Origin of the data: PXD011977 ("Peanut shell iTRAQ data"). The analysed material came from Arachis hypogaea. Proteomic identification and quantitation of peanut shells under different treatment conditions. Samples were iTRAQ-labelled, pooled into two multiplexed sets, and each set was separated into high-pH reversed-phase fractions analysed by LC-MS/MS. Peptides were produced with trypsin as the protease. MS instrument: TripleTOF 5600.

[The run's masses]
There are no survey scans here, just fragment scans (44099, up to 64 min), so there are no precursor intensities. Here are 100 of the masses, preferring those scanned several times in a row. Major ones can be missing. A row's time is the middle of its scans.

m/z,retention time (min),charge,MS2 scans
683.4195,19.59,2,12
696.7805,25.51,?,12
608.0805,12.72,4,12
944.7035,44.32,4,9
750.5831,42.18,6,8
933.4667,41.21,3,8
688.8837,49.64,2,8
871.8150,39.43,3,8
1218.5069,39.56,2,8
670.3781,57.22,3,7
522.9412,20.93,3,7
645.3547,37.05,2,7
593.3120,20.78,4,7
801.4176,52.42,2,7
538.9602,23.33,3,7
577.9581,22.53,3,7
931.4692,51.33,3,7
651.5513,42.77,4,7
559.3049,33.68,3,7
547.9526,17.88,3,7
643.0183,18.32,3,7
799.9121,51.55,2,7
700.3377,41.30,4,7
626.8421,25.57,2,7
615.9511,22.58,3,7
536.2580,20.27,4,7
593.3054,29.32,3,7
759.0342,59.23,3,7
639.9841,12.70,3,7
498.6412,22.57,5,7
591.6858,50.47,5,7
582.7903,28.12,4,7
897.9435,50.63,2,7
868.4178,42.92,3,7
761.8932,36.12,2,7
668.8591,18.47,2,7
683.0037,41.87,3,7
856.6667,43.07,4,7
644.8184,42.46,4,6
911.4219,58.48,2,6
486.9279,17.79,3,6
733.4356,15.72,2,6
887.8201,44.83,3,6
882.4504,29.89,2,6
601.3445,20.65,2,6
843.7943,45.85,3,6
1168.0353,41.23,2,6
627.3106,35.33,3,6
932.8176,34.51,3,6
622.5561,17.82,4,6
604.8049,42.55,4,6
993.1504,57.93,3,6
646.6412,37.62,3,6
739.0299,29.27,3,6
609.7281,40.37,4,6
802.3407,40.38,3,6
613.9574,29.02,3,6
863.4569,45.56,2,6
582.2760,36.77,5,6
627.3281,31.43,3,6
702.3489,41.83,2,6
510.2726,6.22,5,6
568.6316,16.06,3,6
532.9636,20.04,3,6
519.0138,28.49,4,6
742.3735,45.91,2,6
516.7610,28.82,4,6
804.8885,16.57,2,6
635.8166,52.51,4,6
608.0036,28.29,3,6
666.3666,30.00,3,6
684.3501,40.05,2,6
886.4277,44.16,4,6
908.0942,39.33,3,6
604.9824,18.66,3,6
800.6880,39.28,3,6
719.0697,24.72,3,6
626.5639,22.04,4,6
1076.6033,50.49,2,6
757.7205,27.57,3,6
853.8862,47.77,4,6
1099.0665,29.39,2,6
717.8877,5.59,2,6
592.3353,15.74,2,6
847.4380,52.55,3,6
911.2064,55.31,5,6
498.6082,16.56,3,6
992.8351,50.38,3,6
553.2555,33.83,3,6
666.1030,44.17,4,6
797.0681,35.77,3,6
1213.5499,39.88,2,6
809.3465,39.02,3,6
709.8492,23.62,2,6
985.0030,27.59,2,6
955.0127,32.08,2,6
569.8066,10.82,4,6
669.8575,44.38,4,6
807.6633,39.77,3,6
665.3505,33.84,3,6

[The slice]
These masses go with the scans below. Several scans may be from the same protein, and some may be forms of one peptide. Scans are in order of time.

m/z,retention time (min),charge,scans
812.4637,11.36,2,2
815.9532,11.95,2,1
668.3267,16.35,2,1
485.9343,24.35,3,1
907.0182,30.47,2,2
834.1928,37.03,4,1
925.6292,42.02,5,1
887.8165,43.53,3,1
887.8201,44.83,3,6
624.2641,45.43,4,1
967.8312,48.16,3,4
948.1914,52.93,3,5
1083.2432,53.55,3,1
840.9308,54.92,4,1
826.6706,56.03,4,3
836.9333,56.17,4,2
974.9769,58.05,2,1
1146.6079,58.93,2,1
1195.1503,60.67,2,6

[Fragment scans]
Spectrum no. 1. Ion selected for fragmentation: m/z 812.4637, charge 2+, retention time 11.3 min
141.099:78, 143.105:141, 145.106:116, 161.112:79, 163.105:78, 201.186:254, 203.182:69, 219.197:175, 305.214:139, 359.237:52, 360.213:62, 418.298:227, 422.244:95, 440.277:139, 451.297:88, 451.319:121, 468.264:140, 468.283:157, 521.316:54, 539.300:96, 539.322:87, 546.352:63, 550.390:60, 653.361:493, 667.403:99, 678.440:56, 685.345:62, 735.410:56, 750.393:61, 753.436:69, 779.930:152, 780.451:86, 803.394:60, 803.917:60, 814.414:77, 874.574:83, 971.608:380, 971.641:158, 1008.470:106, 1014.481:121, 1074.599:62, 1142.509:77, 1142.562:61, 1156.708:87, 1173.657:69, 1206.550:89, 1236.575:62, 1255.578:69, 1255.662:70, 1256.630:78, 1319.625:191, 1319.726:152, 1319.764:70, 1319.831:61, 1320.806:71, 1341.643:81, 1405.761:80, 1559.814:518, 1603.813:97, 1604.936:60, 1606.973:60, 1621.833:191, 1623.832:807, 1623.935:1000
Fragment ions: y1 +K[iTRAQ8plex] at 451.319; y2 +V at 550.390; y3 +Q at 678.440; y5 +PV at 874.574; y6 +P at 971.608; y8 +AN at 1156.708; b1 +[iTRAQ8plex]-Y at 468.283; b2 +A at 539.322; b3 +N at 653.361; b7 at 1074.599; b8 +V at 1173.657; b2-H2O at 521.316; a1 at 440.277; internal-PPVQ at 422.244; whole tag at 305.214
Peptide call: [iTRAQ8plex]-YANPPVQVK[iTRAQ8plex] 99%
Source protein: threonine synthase (Ahy_B08g094345, A0A444Y8N8)

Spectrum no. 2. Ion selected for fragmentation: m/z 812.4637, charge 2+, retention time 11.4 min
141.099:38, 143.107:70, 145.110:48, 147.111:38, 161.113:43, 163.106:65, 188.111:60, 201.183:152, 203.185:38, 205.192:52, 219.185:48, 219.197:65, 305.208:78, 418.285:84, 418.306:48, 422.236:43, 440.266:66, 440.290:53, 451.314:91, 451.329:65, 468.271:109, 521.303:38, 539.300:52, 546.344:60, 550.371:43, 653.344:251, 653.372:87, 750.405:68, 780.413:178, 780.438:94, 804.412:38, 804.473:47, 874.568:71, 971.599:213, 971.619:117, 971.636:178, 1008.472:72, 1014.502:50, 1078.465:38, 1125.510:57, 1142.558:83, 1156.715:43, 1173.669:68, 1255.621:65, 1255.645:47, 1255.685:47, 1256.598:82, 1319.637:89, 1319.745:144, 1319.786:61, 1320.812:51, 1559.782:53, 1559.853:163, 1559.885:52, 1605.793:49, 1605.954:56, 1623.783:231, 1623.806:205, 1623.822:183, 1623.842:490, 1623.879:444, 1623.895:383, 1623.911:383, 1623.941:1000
Same precursor as scan 1 and at about the same time. Shared peaks include that scan's b1, b8, y1, y5, y6 and y8.
Fragment ions: y1 +K[iTRAQ8plex] at 451.314; y5 at 874.568; y6 +P at 971.619; y8 +AN at 1156.715; b1 +[iTRAQ8plex]-Y at 468.271; b3 +AN at 653.344; b4 +P at 750.405; b8 at 1173.669; b2-H2O at 521.303
Peptide call: [iTRAQ8plex]-YANPPVQVK[iTRAQ8plex] 90%
Source protein: threonine synthase (Ahy_B08g094345, A0A444Y8N8)

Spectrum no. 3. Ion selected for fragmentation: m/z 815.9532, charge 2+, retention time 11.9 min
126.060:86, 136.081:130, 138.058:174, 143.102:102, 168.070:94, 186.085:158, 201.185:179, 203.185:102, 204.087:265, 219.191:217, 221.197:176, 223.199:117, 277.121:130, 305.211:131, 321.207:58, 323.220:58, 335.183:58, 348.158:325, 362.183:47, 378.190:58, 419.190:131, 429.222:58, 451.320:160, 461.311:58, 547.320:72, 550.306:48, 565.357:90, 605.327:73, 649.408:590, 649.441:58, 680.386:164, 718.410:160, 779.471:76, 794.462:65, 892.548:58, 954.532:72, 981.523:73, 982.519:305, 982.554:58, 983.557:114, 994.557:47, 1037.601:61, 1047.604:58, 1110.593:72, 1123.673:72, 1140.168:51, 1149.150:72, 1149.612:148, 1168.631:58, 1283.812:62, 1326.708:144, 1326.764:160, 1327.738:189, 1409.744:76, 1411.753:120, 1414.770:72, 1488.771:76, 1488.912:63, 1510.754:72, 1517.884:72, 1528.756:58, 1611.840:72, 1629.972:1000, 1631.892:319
Fragment ions: y1 +K[iTRAQ8plex] at 451.320; y3 +PT at 649.408; y6 +AMK[iTRAQ8plex] at 1283.812; y8 +YA at 1517.884; b2 +[Acetyl]-AY at 277.121; b3 +A at 348.158; b4 +A at 419.190; b6 +MK[iTRAQ8plex] at 982.519; a6 at 954.532; whole tag at 305.211
Peptide call: [Acetyl]-AYAAMK[iTRAQ8plex]PTK[iTRAQ8plex] 99%
Source protein: Small ribosomal subunit protein uS10 domain-containing protein (Ahy_A02g009160, A0A445EG00)

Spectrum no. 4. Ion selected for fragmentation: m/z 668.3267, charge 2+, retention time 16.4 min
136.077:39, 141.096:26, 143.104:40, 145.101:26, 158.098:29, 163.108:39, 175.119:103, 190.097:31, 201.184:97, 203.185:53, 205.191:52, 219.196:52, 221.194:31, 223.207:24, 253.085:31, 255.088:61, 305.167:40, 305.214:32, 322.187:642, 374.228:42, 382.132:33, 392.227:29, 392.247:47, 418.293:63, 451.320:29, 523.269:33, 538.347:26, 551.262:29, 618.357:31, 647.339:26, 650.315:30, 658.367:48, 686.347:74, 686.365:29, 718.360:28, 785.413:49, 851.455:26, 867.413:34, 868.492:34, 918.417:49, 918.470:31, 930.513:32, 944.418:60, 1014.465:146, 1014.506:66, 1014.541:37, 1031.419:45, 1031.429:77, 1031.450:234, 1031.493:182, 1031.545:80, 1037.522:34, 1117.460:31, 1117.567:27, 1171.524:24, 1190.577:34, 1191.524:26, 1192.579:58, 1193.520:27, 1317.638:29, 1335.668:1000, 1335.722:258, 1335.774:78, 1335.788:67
Fragment ions: y1 +R at 175.119; y2 +F at 322.187; y5 +GGD at 551.262; y6 +V at 650.315; y8 +MY at 944.418; b1 +[iTRAQ8plex]-S at 392.247; b3 +MY at 686.347; b4 +V at 785.413; b7 +GGD at 1014.506; a3 at 658.367; p at 1335.668; Imm-Y at 136.077; whole tag at 305.214
Peptide call: [iTRAQ8plex]-SMYVGGDFR 95%
Source protein: a variant or close relative of Complex III subunit II (Ahy_B09g095018, A0A444XCR7)

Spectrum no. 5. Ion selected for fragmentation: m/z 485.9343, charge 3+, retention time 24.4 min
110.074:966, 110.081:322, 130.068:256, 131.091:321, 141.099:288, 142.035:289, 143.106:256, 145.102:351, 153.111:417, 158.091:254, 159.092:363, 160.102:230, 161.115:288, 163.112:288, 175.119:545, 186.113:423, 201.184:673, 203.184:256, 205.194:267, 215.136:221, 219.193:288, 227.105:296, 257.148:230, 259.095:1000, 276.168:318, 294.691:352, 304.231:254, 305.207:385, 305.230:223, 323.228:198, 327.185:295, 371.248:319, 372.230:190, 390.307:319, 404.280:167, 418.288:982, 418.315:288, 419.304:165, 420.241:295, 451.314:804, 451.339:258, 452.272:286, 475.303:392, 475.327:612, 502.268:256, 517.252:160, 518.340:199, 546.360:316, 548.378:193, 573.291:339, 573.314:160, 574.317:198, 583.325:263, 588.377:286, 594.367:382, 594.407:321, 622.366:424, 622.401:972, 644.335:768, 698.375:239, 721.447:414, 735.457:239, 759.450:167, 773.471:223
Fragment ions: no ion series assigned
Peptide call: not identified

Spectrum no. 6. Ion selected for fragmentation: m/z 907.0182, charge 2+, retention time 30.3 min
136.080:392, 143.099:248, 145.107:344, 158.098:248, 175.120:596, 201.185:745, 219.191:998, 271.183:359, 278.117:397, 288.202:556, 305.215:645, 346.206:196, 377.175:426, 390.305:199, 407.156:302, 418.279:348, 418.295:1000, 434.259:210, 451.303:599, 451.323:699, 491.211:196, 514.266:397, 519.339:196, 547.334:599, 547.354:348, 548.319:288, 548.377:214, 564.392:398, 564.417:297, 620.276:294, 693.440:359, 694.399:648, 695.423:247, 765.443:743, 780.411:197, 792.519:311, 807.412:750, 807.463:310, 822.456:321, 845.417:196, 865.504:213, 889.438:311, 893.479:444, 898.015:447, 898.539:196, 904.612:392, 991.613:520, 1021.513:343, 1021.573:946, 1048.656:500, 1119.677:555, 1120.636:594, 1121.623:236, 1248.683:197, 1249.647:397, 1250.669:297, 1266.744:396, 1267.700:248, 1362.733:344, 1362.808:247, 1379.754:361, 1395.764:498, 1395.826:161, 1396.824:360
Fragment ions: y1 +K[iTRAQ8plex] at 451.323; y2 +I at 564.392; y3 +E at 693.440; y4 +V at 792.519; y6 +AQ at 991.613; y8 +AG at 1119.677; y9 +F at 1266.744; y10 +E at 1395.764; b1 +[iTRAQ8plex]-I at 418.295; b2 +E at 547.334; b3 +F at 694.399; b4 +A at 765.443; b5 +G at 822.456; b7 +AQ at 1021.573; b8 +V at 1120.636; b10 +EI at 1362.733; a1 at 390.305; a2 at 519.339; p-H2O(2+) at 898.015; p-NH3(2+) at 898.539
Peptide call: [iTRAQ8plex]-IEFAGAQVEIK[iTRAQ8plex] 99%
Source protein: RRM domain-containing protein (Ahy_B05g074493, A0A444YZ31)

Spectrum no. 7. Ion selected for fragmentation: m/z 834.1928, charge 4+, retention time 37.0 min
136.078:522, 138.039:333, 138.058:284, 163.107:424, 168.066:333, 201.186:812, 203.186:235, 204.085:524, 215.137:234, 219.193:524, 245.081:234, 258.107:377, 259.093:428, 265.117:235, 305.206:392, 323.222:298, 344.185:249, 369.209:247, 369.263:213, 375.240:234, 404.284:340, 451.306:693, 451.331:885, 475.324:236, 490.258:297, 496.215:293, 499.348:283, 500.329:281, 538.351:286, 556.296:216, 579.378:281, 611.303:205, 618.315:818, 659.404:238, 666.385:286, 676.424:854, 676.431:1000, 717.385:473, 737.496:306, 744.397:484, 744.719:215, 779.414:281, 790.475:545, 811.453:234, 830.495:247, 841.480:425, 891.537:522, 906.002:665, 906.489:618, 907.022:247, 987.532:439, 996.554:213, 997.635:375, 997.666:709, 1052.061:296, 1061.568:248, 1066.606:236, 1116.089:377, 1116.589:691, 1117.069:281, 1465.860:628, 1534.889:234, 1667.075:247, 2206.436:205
Fragment ions: y2 +QK[iTRAQ8plex] at 579.378; y3 +P at 676.431; y4 +N at 790.475; y5 +T at 891.537; b1(2+) +[iTRAQ8plex]-K[iTRAQ8plex] at 369.263; b3 +FL at 997.666; b7 at 1465.860; b9(2+) +SE at 841.480; b10(2+) +E at 906.002; b11(2+) +Y at 987.532; b13(2+) +QE at 1116.089; y3-NH3 at 659.404; b8-H2O at 1534.889; Imm-Y at 136.078; b13(2+) iso1 at 1116.589
Peptide call: [iTRAQ8plex]-K[iTRAQ8plex]FLPELESEEYQELVTNPQK[iTRAQ8plex] 99%
Source protein: Lipoxygenase (DS421_19g647410, A0A6B9V5K7)

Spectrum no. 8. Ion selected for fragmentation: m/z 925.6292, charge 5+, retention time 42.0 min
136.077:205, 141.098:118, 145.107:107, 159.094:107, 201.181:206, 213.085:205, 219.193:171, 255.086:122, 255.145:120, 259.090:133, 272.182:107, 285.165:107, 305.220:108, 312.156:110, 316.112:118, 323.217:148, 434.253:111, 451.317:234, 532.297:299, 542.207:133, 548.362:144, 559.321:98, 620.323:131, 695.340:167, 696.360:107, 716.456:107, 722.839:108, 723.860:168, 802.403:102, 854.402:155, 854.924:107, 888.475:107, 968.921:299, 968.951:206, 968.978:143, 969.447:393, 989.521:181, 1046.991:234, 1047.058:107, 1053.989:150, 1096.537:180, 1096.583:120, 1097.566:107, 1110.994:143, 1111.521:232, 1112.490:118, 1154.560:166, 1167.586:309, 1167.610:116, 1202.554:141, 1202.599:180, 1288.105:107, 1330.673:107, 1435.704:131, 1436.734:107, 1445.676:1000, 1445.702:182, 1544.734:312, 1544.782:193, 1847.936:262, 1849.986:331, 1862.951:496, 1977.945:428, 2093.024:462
Fragment ions: y4 at 532.297; y5 +Y at 695.340; y10 at 1112.490; y13 +PIL at 1435.704; y16(2+) +LAR at 888.475; y17 +S at 1862.951; y18(2+) +N[Deamidated] at 989.521; y19 +D at 2093.024; y20(2+) +V at 1096.537; y22(2+) +PD at 1202.599; y24(2+) +GN at 1288.105; b1 +[iTRAQ8plex]-E at 434.253; b3 +AD at 620.323; b7 at 1167.586; b8 +Y at 1330.673; b9 +D at 1445.676; b10 +V at 1544.734; b11(2+) +Y at 854.402; b13(2+) +ND at 968.951; b15(2+) +LG at 1053.989; b16(2+) +N at 1110.994; y2-NH3 at 255.145; internal-PD at 213.085; internal-PDV at 312.156; internal-PDVDN[Deamidated] at 542.207; Imm-Y at 136.077; b13(2+) iso1 at 969.447
Peptide call: [iTRAQ8plex]-EADRIYDYDVYNDLGNPDVDN[Deamidated]SLARPILGGSSEYPYPR 70% or [iTRAQ8plex]-EADRIYDYDVYNDLGN[Deamidated]PDVDNSLARPILGGSSEYPYPR 15% or [iTRAQ8plex]-EADRIYDYDVYNDLGNPDVDNSLARPILGGSSEYPYPR at M+1 10%
Source protein: Lipoxygenase (DS421_19g647410, A0A6B9V5K7)

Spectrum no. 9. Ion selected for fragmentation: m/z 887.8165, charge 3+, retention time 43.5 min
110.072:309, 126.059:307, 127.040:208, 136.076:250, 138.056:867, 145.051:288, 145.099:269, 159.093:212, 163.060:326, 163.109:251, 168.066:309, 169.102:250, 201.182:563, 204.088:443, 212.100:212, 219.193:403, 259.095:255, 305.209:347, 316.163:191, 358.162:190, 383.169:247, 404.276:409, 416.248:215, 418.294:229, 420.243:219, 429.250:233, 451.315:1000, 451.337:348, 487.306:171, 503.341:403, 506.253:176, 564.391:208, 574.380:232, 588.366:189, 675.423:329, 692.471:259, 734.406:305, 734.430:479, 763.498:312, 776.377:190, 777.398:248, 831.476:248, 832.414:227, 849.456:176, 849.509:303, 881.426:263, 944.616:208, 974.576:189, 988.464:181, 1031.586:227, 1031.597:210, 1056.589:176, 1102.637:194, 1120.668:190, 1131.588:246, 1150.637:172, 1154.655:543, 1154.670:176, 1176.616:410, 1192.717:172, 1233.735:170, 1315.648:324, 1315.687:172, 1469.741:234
Fragment ions: y1 +K[iTRAQ8plex] at 451.315; y4 +PAD at 734.430; y7 +PNW at 1131.588; y9 +PS at 1315.687; b1 +[iTRAQ8plex]-V at 404.276; b2 +V at 503.341; b3 +A at 574.380; b4 +T at 675.423; b6 +SS at 849.509; b9 +ISA at 1120.668; b10 +I at 1233.735; b6-H2O at 831.476; b8-H2O at 1031.597; b9-H2O at 1102.637; Imm-W at 159.093; whole tag at 305.209
Peptide call: [iTRAQ8plex]-VVATSSISAIIPSPNWPADK[iTRAQ8plex] 99%
Source protein: NAD-dependent epimerase/dehydratase domain-containing protein (Ahy_B01g051712, A0A445AMQ8)

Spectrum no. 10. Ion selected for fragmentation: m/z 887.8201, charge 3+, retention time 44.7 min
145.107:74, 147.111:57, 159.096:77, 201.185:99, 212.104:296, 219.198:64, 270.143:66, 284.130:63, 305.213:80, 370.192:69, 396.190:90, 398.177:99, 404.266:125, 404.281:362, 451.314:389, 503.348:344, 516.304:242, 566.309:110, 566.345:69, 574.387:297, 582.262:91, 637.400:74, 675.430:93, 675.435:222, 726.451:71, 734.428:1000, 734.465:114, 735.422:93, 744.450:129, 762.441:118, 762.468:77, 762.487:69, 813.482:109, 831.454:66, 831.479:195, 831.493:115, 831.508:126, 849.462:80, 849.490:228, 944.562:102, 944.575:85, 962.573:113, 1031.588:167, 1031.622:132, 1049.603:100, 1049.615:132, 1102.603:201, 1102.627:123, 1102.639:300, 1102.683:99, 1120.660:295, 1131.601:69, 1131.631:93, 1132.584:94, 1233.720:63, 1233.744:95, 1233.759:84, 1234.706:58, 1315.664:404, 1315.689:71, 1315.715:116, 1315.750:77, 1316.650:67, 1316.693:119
The same precursor as scan 9. The peaks in common include scan 9's b4, b6, b9, b10, y1, y4, y7 and y9.
Fragment ions: y1 +K[iTRAQ8plex] at 451.314; y2 +D at 566.345; y4 +PA at 734.428; y7 +PNW at 1131.601; y7(2+) at 566.309; y9 +PS at 1315.689; b1 +[iTRAQ8plex]-V at 404.281; b2 +V at 503.348; b3 +A at 574.387; b4 +T at 675.435; b5 +S at 762.468; b6 +S at 849.490; b7 +I at 962.573; b8 +S at 1049.615; b9 +A at 1120.660; b10 +I at 1233.744; y11-H2O(2+) at 762.441; b5-H2O at 744.450; b6-H2O at 831.493; b7-H2O at 944.575; b8-H2O at 1031.588; b9-H2O at 1102.639; internal-PN at 212.104; internal-PSPN at 396.190; whole tag at 305.213
Peptide call: [iTRAQ8plex]-VVATSSISAIIPSPNWPADK[iTRAQ8plex] 99%
Source protein: NAD-dependent epimerase/dehydratase domain-containing protein (Ahy_B01g051712, A0A445AMQ8)

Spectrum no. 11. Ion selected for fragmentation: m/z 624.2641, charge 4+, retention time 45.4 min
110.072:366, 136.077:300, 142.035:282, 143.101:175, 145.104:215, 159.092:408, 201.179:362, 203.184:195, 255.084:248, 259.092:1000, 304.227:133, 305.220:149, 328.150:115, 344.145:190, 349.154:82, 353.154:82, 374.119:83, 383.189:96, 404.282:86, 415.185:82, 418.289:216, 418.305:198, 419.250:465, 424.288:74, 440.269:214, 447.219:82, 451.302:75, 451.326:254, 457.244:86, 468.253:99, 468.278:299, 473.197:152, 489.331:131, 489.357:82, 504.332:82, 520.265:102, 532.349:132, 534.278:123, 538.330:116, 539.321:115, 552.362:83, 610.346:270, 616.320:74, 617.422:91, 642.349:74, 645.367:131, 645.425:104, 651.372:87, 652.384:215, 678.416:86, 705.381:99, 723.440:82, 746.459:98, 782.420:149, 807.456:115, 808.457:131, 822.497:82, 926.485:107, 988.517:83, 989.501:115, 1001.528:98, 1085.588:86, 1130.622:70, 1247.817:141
Fragment ions: no ion series assigned
Peptide call: no reliable match

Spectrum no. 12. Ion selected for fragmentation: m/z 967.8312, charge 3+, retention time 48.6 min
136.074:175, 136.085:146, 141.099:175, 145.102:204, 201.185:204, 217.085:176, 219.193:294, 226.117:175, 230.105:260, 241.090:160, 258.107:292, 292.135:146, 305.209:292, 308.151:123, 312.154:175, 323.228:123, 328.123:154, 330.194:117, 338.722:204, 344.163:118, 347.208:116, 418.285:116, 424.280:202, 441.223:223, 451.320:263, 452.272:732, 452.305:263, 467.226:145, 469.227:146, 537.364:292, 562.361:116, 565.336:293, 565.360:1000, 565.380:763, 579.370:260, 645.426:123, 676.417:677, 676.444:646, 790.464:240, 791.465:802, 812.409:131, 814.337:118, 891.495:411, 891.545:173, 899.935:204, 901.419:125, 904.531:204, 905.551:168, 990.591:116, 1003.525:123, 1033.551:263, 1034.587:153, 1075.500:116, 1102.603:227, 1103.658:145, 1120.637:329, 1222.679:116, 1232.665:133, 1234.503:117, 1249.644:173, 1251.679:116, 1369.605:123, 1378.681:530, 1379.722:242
Against scan 7, the neutral mass is about 432.27 Da lighter. The peaks in common include that scan's y2, y3 and y4.
Fragment ions: y1 +K[iTRAQ8plex] at 451.320; y2 +Q at 579.370; y3 +P at 676.417; y3(2+) at 338.722; y4 +N at 790.464; y5 +T at 891.495; y6 +V at 990.591; y7 +L at 1103.658; b1 +[iTRAQ8plex]-F at 452.272; b2 +L at 565.360; b4 +PE at 791.465; b5 +L at 904.531; b7 +ES at 1120.637; b8 +E at 1249.644; b9 +E at 1378.681; y2-NH3 at 562.361; b7-H2O at 1102.603; a1 at 424.280; a2 at 537.364; internal-PELE at 469.227; Imm-Y at 136.074; whole tag at 305.209
Peptide call: [iTRAQ8plex]-FLPELESEEYQELVTNPQK[iTRAQ8plex] 99%
Source protein: Lipoxygenase (DS421_19g647410, A0A6B9V5K7)

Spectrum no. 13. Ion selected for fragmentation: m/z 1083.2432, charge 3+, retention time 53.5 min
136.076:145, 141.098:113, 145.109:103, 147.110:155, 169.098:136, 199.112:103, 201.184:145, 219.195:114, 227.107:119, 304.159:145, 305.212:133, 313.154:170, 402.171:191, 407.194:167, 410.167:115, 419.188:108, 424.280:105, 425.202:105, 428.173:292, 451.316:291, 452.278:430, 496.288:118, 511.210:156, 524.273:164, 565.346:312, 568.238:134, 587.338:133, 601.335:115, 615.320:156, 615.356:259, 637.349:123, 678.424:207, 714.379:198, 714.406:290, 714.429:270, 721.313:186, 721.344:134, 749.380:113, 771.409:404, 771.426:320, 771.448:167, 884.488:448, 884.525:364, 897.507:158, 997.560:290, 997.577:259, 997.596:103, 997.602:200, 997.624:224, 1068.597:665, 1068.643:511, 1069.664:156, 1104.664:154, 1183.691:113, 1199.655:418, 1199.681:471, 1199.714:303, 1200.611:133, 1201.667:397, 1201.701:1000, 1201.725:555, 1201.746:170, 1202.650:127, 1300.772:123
Fragment ions: y1 +K[iTRAQ8plex] at 451.316; y7 at 1104.664; y8 +P at 1201.701; y9 +V at 1300.772; b1 +[iTRAQ8plex]-F at 452.278; b2 +Y at 615.356; b3 +V at 714.406; b4 +G at 771.426; b5 +L at 884.525; b6 +L at 997.602; b7 +A at 1068.643; b8 +M at 1199.681; y8-H2O at 1183.691; a1 at 424.280; internal-PPET at 425.202; internal-PPETV at 524.273; Imm-Y at 136.076; whole tag at 305.212
Peptide call: [iTRAQ8plex]-FYVGLLAMPAGSDTGYVPPETVLNK[iTRAQ8plex] 99%
Source protein: Acidic endochitinase (Ahy_A02g009836, A0A445EI68)

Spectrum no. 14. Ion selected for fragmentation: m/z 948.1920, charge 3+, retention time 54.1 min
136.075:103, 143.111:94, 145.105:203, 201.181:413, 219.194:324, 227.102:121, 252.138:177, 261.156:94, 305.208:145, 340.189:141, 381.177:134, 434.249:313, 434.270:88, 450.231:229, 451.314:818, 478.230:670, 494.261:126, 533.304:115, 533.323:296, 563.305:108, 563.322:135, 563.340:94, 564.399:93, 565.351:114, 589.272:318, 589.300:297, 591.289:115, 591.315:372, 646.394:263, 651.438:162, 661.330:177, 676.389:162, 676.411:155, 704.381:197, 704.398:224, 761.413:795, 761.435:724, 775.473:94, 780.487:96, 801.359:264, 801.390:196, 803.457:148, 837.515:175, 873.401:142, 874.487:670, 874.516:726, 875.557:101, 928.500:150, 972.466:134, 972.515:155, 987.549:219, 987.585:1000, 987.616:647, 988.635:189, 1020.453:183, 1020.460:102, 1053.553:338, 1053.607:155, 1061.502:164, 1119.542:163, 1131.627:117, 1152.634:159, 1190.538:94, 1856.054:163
Fragment ions: y1 +K[iTRAQ8plex] at 451.314; y2 +I at 564.399; y3 +S at 651.438; y4 +E at 780.487; y7 +SEG at 1053.553; y8 +V at 1152.634; y15 at 1856.054; b1 +[iTRAQ8plex]-E at 434.249; b2 +V at 533.323; b4 +ID at 761.435; b5 +I at 874.516; b6 +I at 987.616; internal-PGPE at 381.177; internal-PPGPE at 478.230; internal-PGPEL at 494.261; internal-PPGPEL at 591.315
Peptide call: [iTRAQ8plex]-EVIDIIPPGPELLVSEGESIK[iTRAQ8plex] 99%
Source protein: Cytochrome f (petA, A0A191UJ85)

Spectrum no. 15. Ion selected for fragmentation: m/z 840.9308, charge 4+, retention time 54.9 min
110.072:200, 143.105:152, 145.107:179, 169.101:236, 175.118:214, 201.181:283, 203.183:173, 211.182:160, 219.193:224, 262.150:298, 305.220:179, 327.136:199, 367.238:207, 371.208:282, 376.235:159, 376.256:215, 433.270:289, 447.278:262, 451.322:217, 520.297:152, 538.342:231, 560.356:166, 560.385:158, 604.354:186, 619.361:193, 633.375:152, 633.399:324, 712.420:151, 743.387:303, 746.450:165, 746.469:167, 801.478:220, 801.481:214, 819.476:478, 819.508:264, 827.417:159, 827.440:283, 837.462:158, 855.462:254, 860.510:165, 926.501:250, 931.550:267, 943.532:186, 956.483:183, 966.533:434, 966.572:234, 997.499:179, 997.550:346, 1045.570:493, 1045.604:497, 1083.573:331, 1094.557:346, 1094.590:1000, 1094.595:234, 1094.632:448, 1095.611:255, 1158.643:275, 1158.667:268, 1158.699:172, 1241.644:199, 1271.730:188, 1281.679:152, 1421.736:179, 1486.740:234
Fragment ions: y1 +K[iTRAQ8plex] at 451.322; y2 +S at 538.342; y11(2+) at 743.387; b1 +[iTRAQ8plex]-Q at 433.270; b2 +S at 520.297; b3 +L at 633.399; b4 +I at 746.469; b5 +N at 860.510; b6 +A at 931.550; b8 +GG at 1045.604; b9 +I at 1158.667; y5-CH4SO at 837.462
Peptide call: [iTRAQ8plex]-QSLINAGGIIEQSFLPGPFSVEM[Oxidation]SSK[iTRAQ8plex] 90%
Source protein: a variant or close relative of Lipoxygenase (DS421_19g647410, A0A6B9V5K7)

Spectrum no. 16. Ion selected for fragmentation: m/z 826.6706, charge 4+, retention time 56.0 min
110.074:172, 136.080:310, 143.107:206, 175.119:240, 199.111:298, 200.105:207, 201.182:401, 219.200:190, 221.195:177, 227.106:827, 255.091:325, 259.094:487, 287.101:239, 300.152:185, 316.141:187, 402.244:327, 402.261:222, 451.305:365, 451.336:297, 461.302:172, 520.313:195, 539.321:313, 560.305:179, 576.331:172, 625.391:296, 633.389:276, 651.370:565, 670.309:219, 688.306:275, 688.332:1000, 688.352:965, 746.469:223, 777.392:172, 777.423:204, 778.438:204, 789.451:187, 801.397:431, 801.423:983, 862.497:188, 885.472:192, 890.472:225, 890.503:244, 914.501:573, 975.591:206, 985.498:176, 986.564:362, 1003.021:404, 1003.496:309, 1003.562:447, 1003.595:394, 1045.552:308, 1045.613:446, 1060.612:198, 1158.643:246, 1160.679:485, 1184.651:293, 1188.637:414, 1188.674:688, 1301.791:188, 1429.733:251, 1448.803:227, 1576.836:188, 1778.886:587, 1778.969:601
Fragment ions: y1 +R at 175.119; y3 +LN at 402.244; y6 +GND at 688.332; y7 +L at 801.423; y8 +I at 914.501; y11 +AQA at 1184.651; b2 +[iTRAQ8plex]-RD at 576.331; b4 +SN at 777.423; b5 +L at 890.503; b6 +I at 1003.595; b7 +G at 1060.612; b8 +Q at 1188.674; b9(2+) +L at 651.370; b10 +F at 1448.803; b13 +QSD at 1778.969; b15(2+) +PE at 1003.021; b6-NH3 at 986.564; a6 at 975.591; a8 at 1160.679; internal-GND at 287.101
Peptide call: [iTRAQ8plex]-RDSNLIGQLFQSDPELAQAILGNDLNR at M+2 90% or [iTRAQ8plex]-RDSNLIGQLFQ[Deamidated]SDPELAQAILGNDLNR at M+1 5%
Source protein: DNA damage-inducible protein 1 (Ahy_B01g051988, A0A445AN92)

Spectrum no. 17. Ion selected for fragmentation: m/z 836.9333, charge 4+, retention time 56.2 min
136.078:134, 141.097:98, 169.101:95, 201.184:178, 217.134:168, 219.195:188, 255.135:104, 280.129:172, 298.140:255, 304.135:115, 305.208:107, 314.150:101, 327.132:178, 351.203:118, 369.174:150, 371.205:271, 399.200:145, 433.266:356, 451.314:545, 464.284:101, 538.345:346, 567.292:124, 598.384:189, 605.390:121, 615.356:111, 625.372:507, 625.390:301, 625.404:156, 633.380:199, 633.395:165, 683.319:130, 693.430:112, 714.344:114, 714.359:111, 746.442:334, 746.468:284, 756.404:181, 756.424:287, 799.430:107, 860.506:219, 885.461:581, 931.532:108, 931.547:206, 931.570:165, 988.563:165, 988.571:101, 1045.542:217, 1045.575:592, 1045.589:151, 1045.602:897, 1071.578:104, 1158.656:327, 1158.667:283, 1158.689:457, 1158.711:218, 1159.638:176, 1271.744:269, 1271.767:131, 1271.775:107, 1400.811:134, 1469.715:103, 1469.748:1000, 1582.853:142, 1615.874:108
Relative to scan 15, the neutral mass is about 15.99 Da lighter. Recurring here: scan 15's b1, b4, b5, b6, b8, b9, y1 and y2.
Fragment ions: y1 +K[iTRAQ8plex] at 451.314; y2 +S at 538.345; y3 +S at 625.390; y4 +M at 756.424; y5 +E at 885.461; y7 +SV at 1071.578; y11 at 1469.748; y12 +L at 1582.853; b1 +[iTRAQ8plex]-Q at 433.266; b3 +SL at 633.380; b4 +I at 746.468; b5 +N at 860.506; b6 +A at 931.547; b7 +G at 988.571; b8 +G at 1045.589; b9 +I at 1158.689; b10 +I at 1271.767; b11 +E at 1400.811; b13 +QS at 1615.874; a3 at 605.390; internal-PGPF at 399.200
Peptide call: [iTRAQ8plex]-QSLINAGGIIEQSFLPGPFSVEMSSK[iTRAQ8plex] 99%
Source protein: a variant or close relative of Lipoxygenase (DS421_19g647410, A0A6B9V5K7)

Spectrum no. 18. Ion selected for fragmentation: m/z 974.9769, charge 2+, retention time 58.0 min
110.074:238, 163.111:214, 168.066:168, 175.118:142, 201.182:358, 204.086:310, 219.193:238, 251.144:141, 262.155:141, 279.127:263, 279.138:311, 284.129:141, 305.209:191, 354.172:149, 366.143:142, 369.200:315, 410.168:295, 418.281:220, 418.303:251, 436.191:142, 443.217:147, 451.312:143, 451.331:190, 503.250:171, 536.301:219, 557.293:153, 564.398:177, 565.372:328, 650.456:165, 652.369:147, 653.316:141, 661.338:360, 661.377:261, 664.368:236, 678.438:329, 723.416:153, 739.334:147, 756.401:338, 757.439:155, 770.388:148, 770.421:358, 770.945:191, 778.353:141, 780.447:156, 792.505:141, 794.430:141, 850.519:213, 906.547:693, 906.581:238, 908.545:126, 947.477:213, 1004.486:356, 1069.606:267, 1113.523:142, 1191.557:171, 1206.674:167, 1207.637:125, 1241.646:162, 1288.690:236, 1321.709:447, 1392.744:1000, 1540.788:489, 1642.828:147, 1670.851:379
Fragment ions: y2 +PY at 279.138; y3 +M at 410.168; b1 +[iTRAQ8plex]-L at 418.303; b2 +F at 565.372; b3 +I at 678.438; b5 +LD at 906.547; b6 +Y at 1069.606; b7 +H at 1206.674; b8 +D at 1321.709; b9 +A at 1392.744; b10(2+) +F at 770.421; b11 +M at 1670.851; a3 at 650.456; Imm-H at 110.074
Peptide call: [iTRAQ8plex]-LFILDYHDAFMPY 99%
Source protein: Lipoxygenase (DS421_19g647410, A0A6B9V5K7)

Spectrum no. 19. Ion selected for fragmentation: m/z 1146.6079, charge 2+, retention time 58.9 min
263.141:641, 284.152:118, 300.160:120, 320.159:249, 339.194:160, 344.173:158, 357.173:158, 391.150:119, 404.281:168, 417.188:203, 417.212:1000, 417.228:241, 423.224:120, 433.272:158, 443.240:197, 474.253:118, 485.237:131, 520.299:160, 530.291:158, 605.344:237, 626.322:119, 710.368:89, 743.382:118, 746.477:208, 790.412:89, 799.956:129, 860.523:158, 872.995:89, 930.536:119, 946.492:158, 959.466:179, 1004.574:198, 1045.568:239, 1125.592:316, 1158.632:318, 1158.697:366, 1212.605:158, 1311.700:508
Against scan 17, this peptide measures about 1052.50 Da lighter. Recurring here: scan 17's b1, b4, b5 and b9.
Fragment ions: y2 +PF at 263.141; y3 +G at 320.159; y4 +P at 417.212; y5 +L at 530.291; b1 +[iTRAQ8plex]-Q at 433.272; b2 +S at 520.299; b4 +LI at 746.477; b5 +N at 860.523; b9 at 1158.697
Peptide call: [iTRAQ8plex]-QSLINAGGIIEQSFLPGPF 99%
Source protein: a variant or close relative of Lipoxygenase (DS421_19g647410, A0A6B9V5K7)

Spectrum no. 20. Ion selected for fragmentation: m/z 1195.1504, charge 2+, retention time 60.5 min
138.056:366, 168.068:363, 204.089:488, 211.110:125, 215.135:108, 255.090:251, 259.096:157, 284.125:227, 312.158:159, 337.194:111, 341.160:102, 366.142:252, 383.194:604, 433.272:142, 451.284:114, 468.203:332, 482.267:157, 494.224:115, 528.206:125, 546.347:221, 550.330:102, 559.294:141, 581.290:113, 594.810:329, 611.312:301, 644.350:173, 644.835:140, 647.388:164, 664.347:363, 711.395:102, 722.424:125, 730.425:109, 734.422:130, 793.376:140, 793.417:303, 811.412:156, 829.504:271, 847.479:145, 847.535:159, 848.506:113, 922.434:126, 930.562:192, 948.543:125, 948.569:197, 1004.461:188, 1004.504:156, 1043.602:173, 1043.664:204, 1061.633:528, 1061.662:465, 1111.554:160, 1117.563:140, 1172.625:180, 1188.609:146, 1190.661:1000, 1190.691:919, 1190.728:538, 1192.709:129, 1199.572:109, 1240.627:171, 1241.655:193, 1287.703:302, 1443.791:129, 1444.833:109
Fragment ions: b1 +[iTRAQ8plex]-Q at 433.272; b2 +I at 546.347; b4 +TS at 734.422; b5 +I at 847.535; b6 +T at 948.569; b7 +I at 1061.662; b8 +E at 1190.691; b5-H2O at 829.504; b6-H2O at 930.562
Peptide call: [iTRAQ8plex]-QITSITIEPGVEVEVTIADA 90%
Source protein: Small ribosomal subunit protein uS10 domain-containing protein (Ahy_A02g009160, A0A445EG00)

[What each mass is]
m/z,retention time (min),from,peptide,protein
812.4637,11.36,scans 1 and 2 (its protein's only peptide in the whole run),[iTRAQ8plex]-YANPPVQVK[iTRAQ8plex],threonine synthase (A0A444Y8N8) (rests on one peptide)
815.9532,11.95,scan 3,[Acetyl]-AYAAMK[iTRAQ8plex]PTK[iTRAQ8plex],Small ribosomal subunit protein uS10 domain-containing protein (A0A445EG00)
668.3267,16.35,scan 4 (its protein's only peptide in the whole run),[iTRAQ8plex]-SMYVGGDFR,a variant or close relative of Complex III subunit II (A0A444XCR7) (rests on one peptide)
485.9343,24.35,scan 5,unknown,-
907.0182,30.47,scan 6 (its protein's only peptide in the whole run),[iTRAQ8plex]-IEFAGAQVEIK[iTRAQ8plex],RRM domain-containing protein (A0A444YZ31) (rests on one peptide)
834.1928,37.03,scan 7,[iTRAQ8plex]-K[iTRAQ8plex]FLPELESEEYQELVTNPQK[iTRAQ8plex],Lipoxygenase (A0A6B9V5K7)
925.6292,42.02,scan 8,[iTRAQ8plex]-EADRIYDYDVYNDLGNPDVDN[Deamidated]SLARPILGGSSEYPYPR (modification uncertain),Lipoxygenase (A0A6B9V5K7)
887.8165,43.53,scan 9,[iTRAQ8plex]-VVATSSISAIIPSPNWPADK[iTRAQ8plex],NAD-dependent epimerase/dehydratase domain-containing protein (A0A445AMQ8)
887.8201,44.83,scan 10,[iTRAQ8plex]-VVATSSISAIIPSPNWPADK[iTRAQ8plex],NAD-dependent epimerase/dehydratase domain-containing protein (A0A445AMQ8)
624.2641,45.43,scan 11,unknown,-
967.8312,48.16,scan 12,[iTRAQ8plex]-FLPELESEEYQELVTNPQK[iTRAQ8plex],Lipoxygenase (A0A6B9V5K7)
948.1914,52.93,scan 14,[iTRAQ8plex]-EVIDIIPPGPELLVSEGESIK[iTRAQ8plex],petA
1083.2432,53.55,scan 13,[iTRAQ8plex]-FYVGLLAMPAGSDTGYVPPETVLNK[iTRAQ8plex],Acidic endochitinase (A0A445EI68)
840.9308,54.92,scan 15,[iTRAQ8plex]-QSLINAGGIIEQSFLPGPFSVEM[Oxidation]SSK[iTRAQ8plex],a variant or close relative of Lipoxygenase (A0A6B9V5K7)
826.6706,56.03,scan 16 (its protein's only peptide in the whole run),[iTRAQ8plex]-RDSNLIGQLFQSDPELAQAILGNDLNR at M+2,DNA damage-inducible protein 1 (A0A445AN92) (rests on one peptide)
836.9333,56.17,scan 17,[iTRAQ8plex]-QSLINAGGIIEQSFLPGPFSVEMSSK[iTRAQ8plex],a variant or close relative of Lipoxygenase (A0A6B9V5K7)
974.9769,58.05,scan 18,[iTRAQ8plex]-LFILDYHDAFMPY,Lipoxygenase (A0A6B9V5K7)
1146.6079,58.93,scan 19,[iTRAQ8plex]-QSLINAGGIIEQSFLPGPF,a variant or close relative of Lipoxygenase (A0A6B9V5K7)
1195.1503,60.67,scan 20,[iTRAQ8plex]-QITSITIEPGVEVEVTIADA,Small ribosomal subunit protein uS10 domain-containing protein (A0A445EG00)

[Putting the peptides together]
- Scans 3 and 20: 2 peptides of Small ribosomal subunit protein uS10 domain-containing protein (Ahy_A02g009160, A0A445EG00). These scans cover residues 3-11 and 126-145 of its 145 residues.
- Scans 7, 8, 12, 15, 17, 18 and 19: 6 peptides of Lipoxygenase (DS421_19g647410, A0A6B9V5K7) or of its close relatives.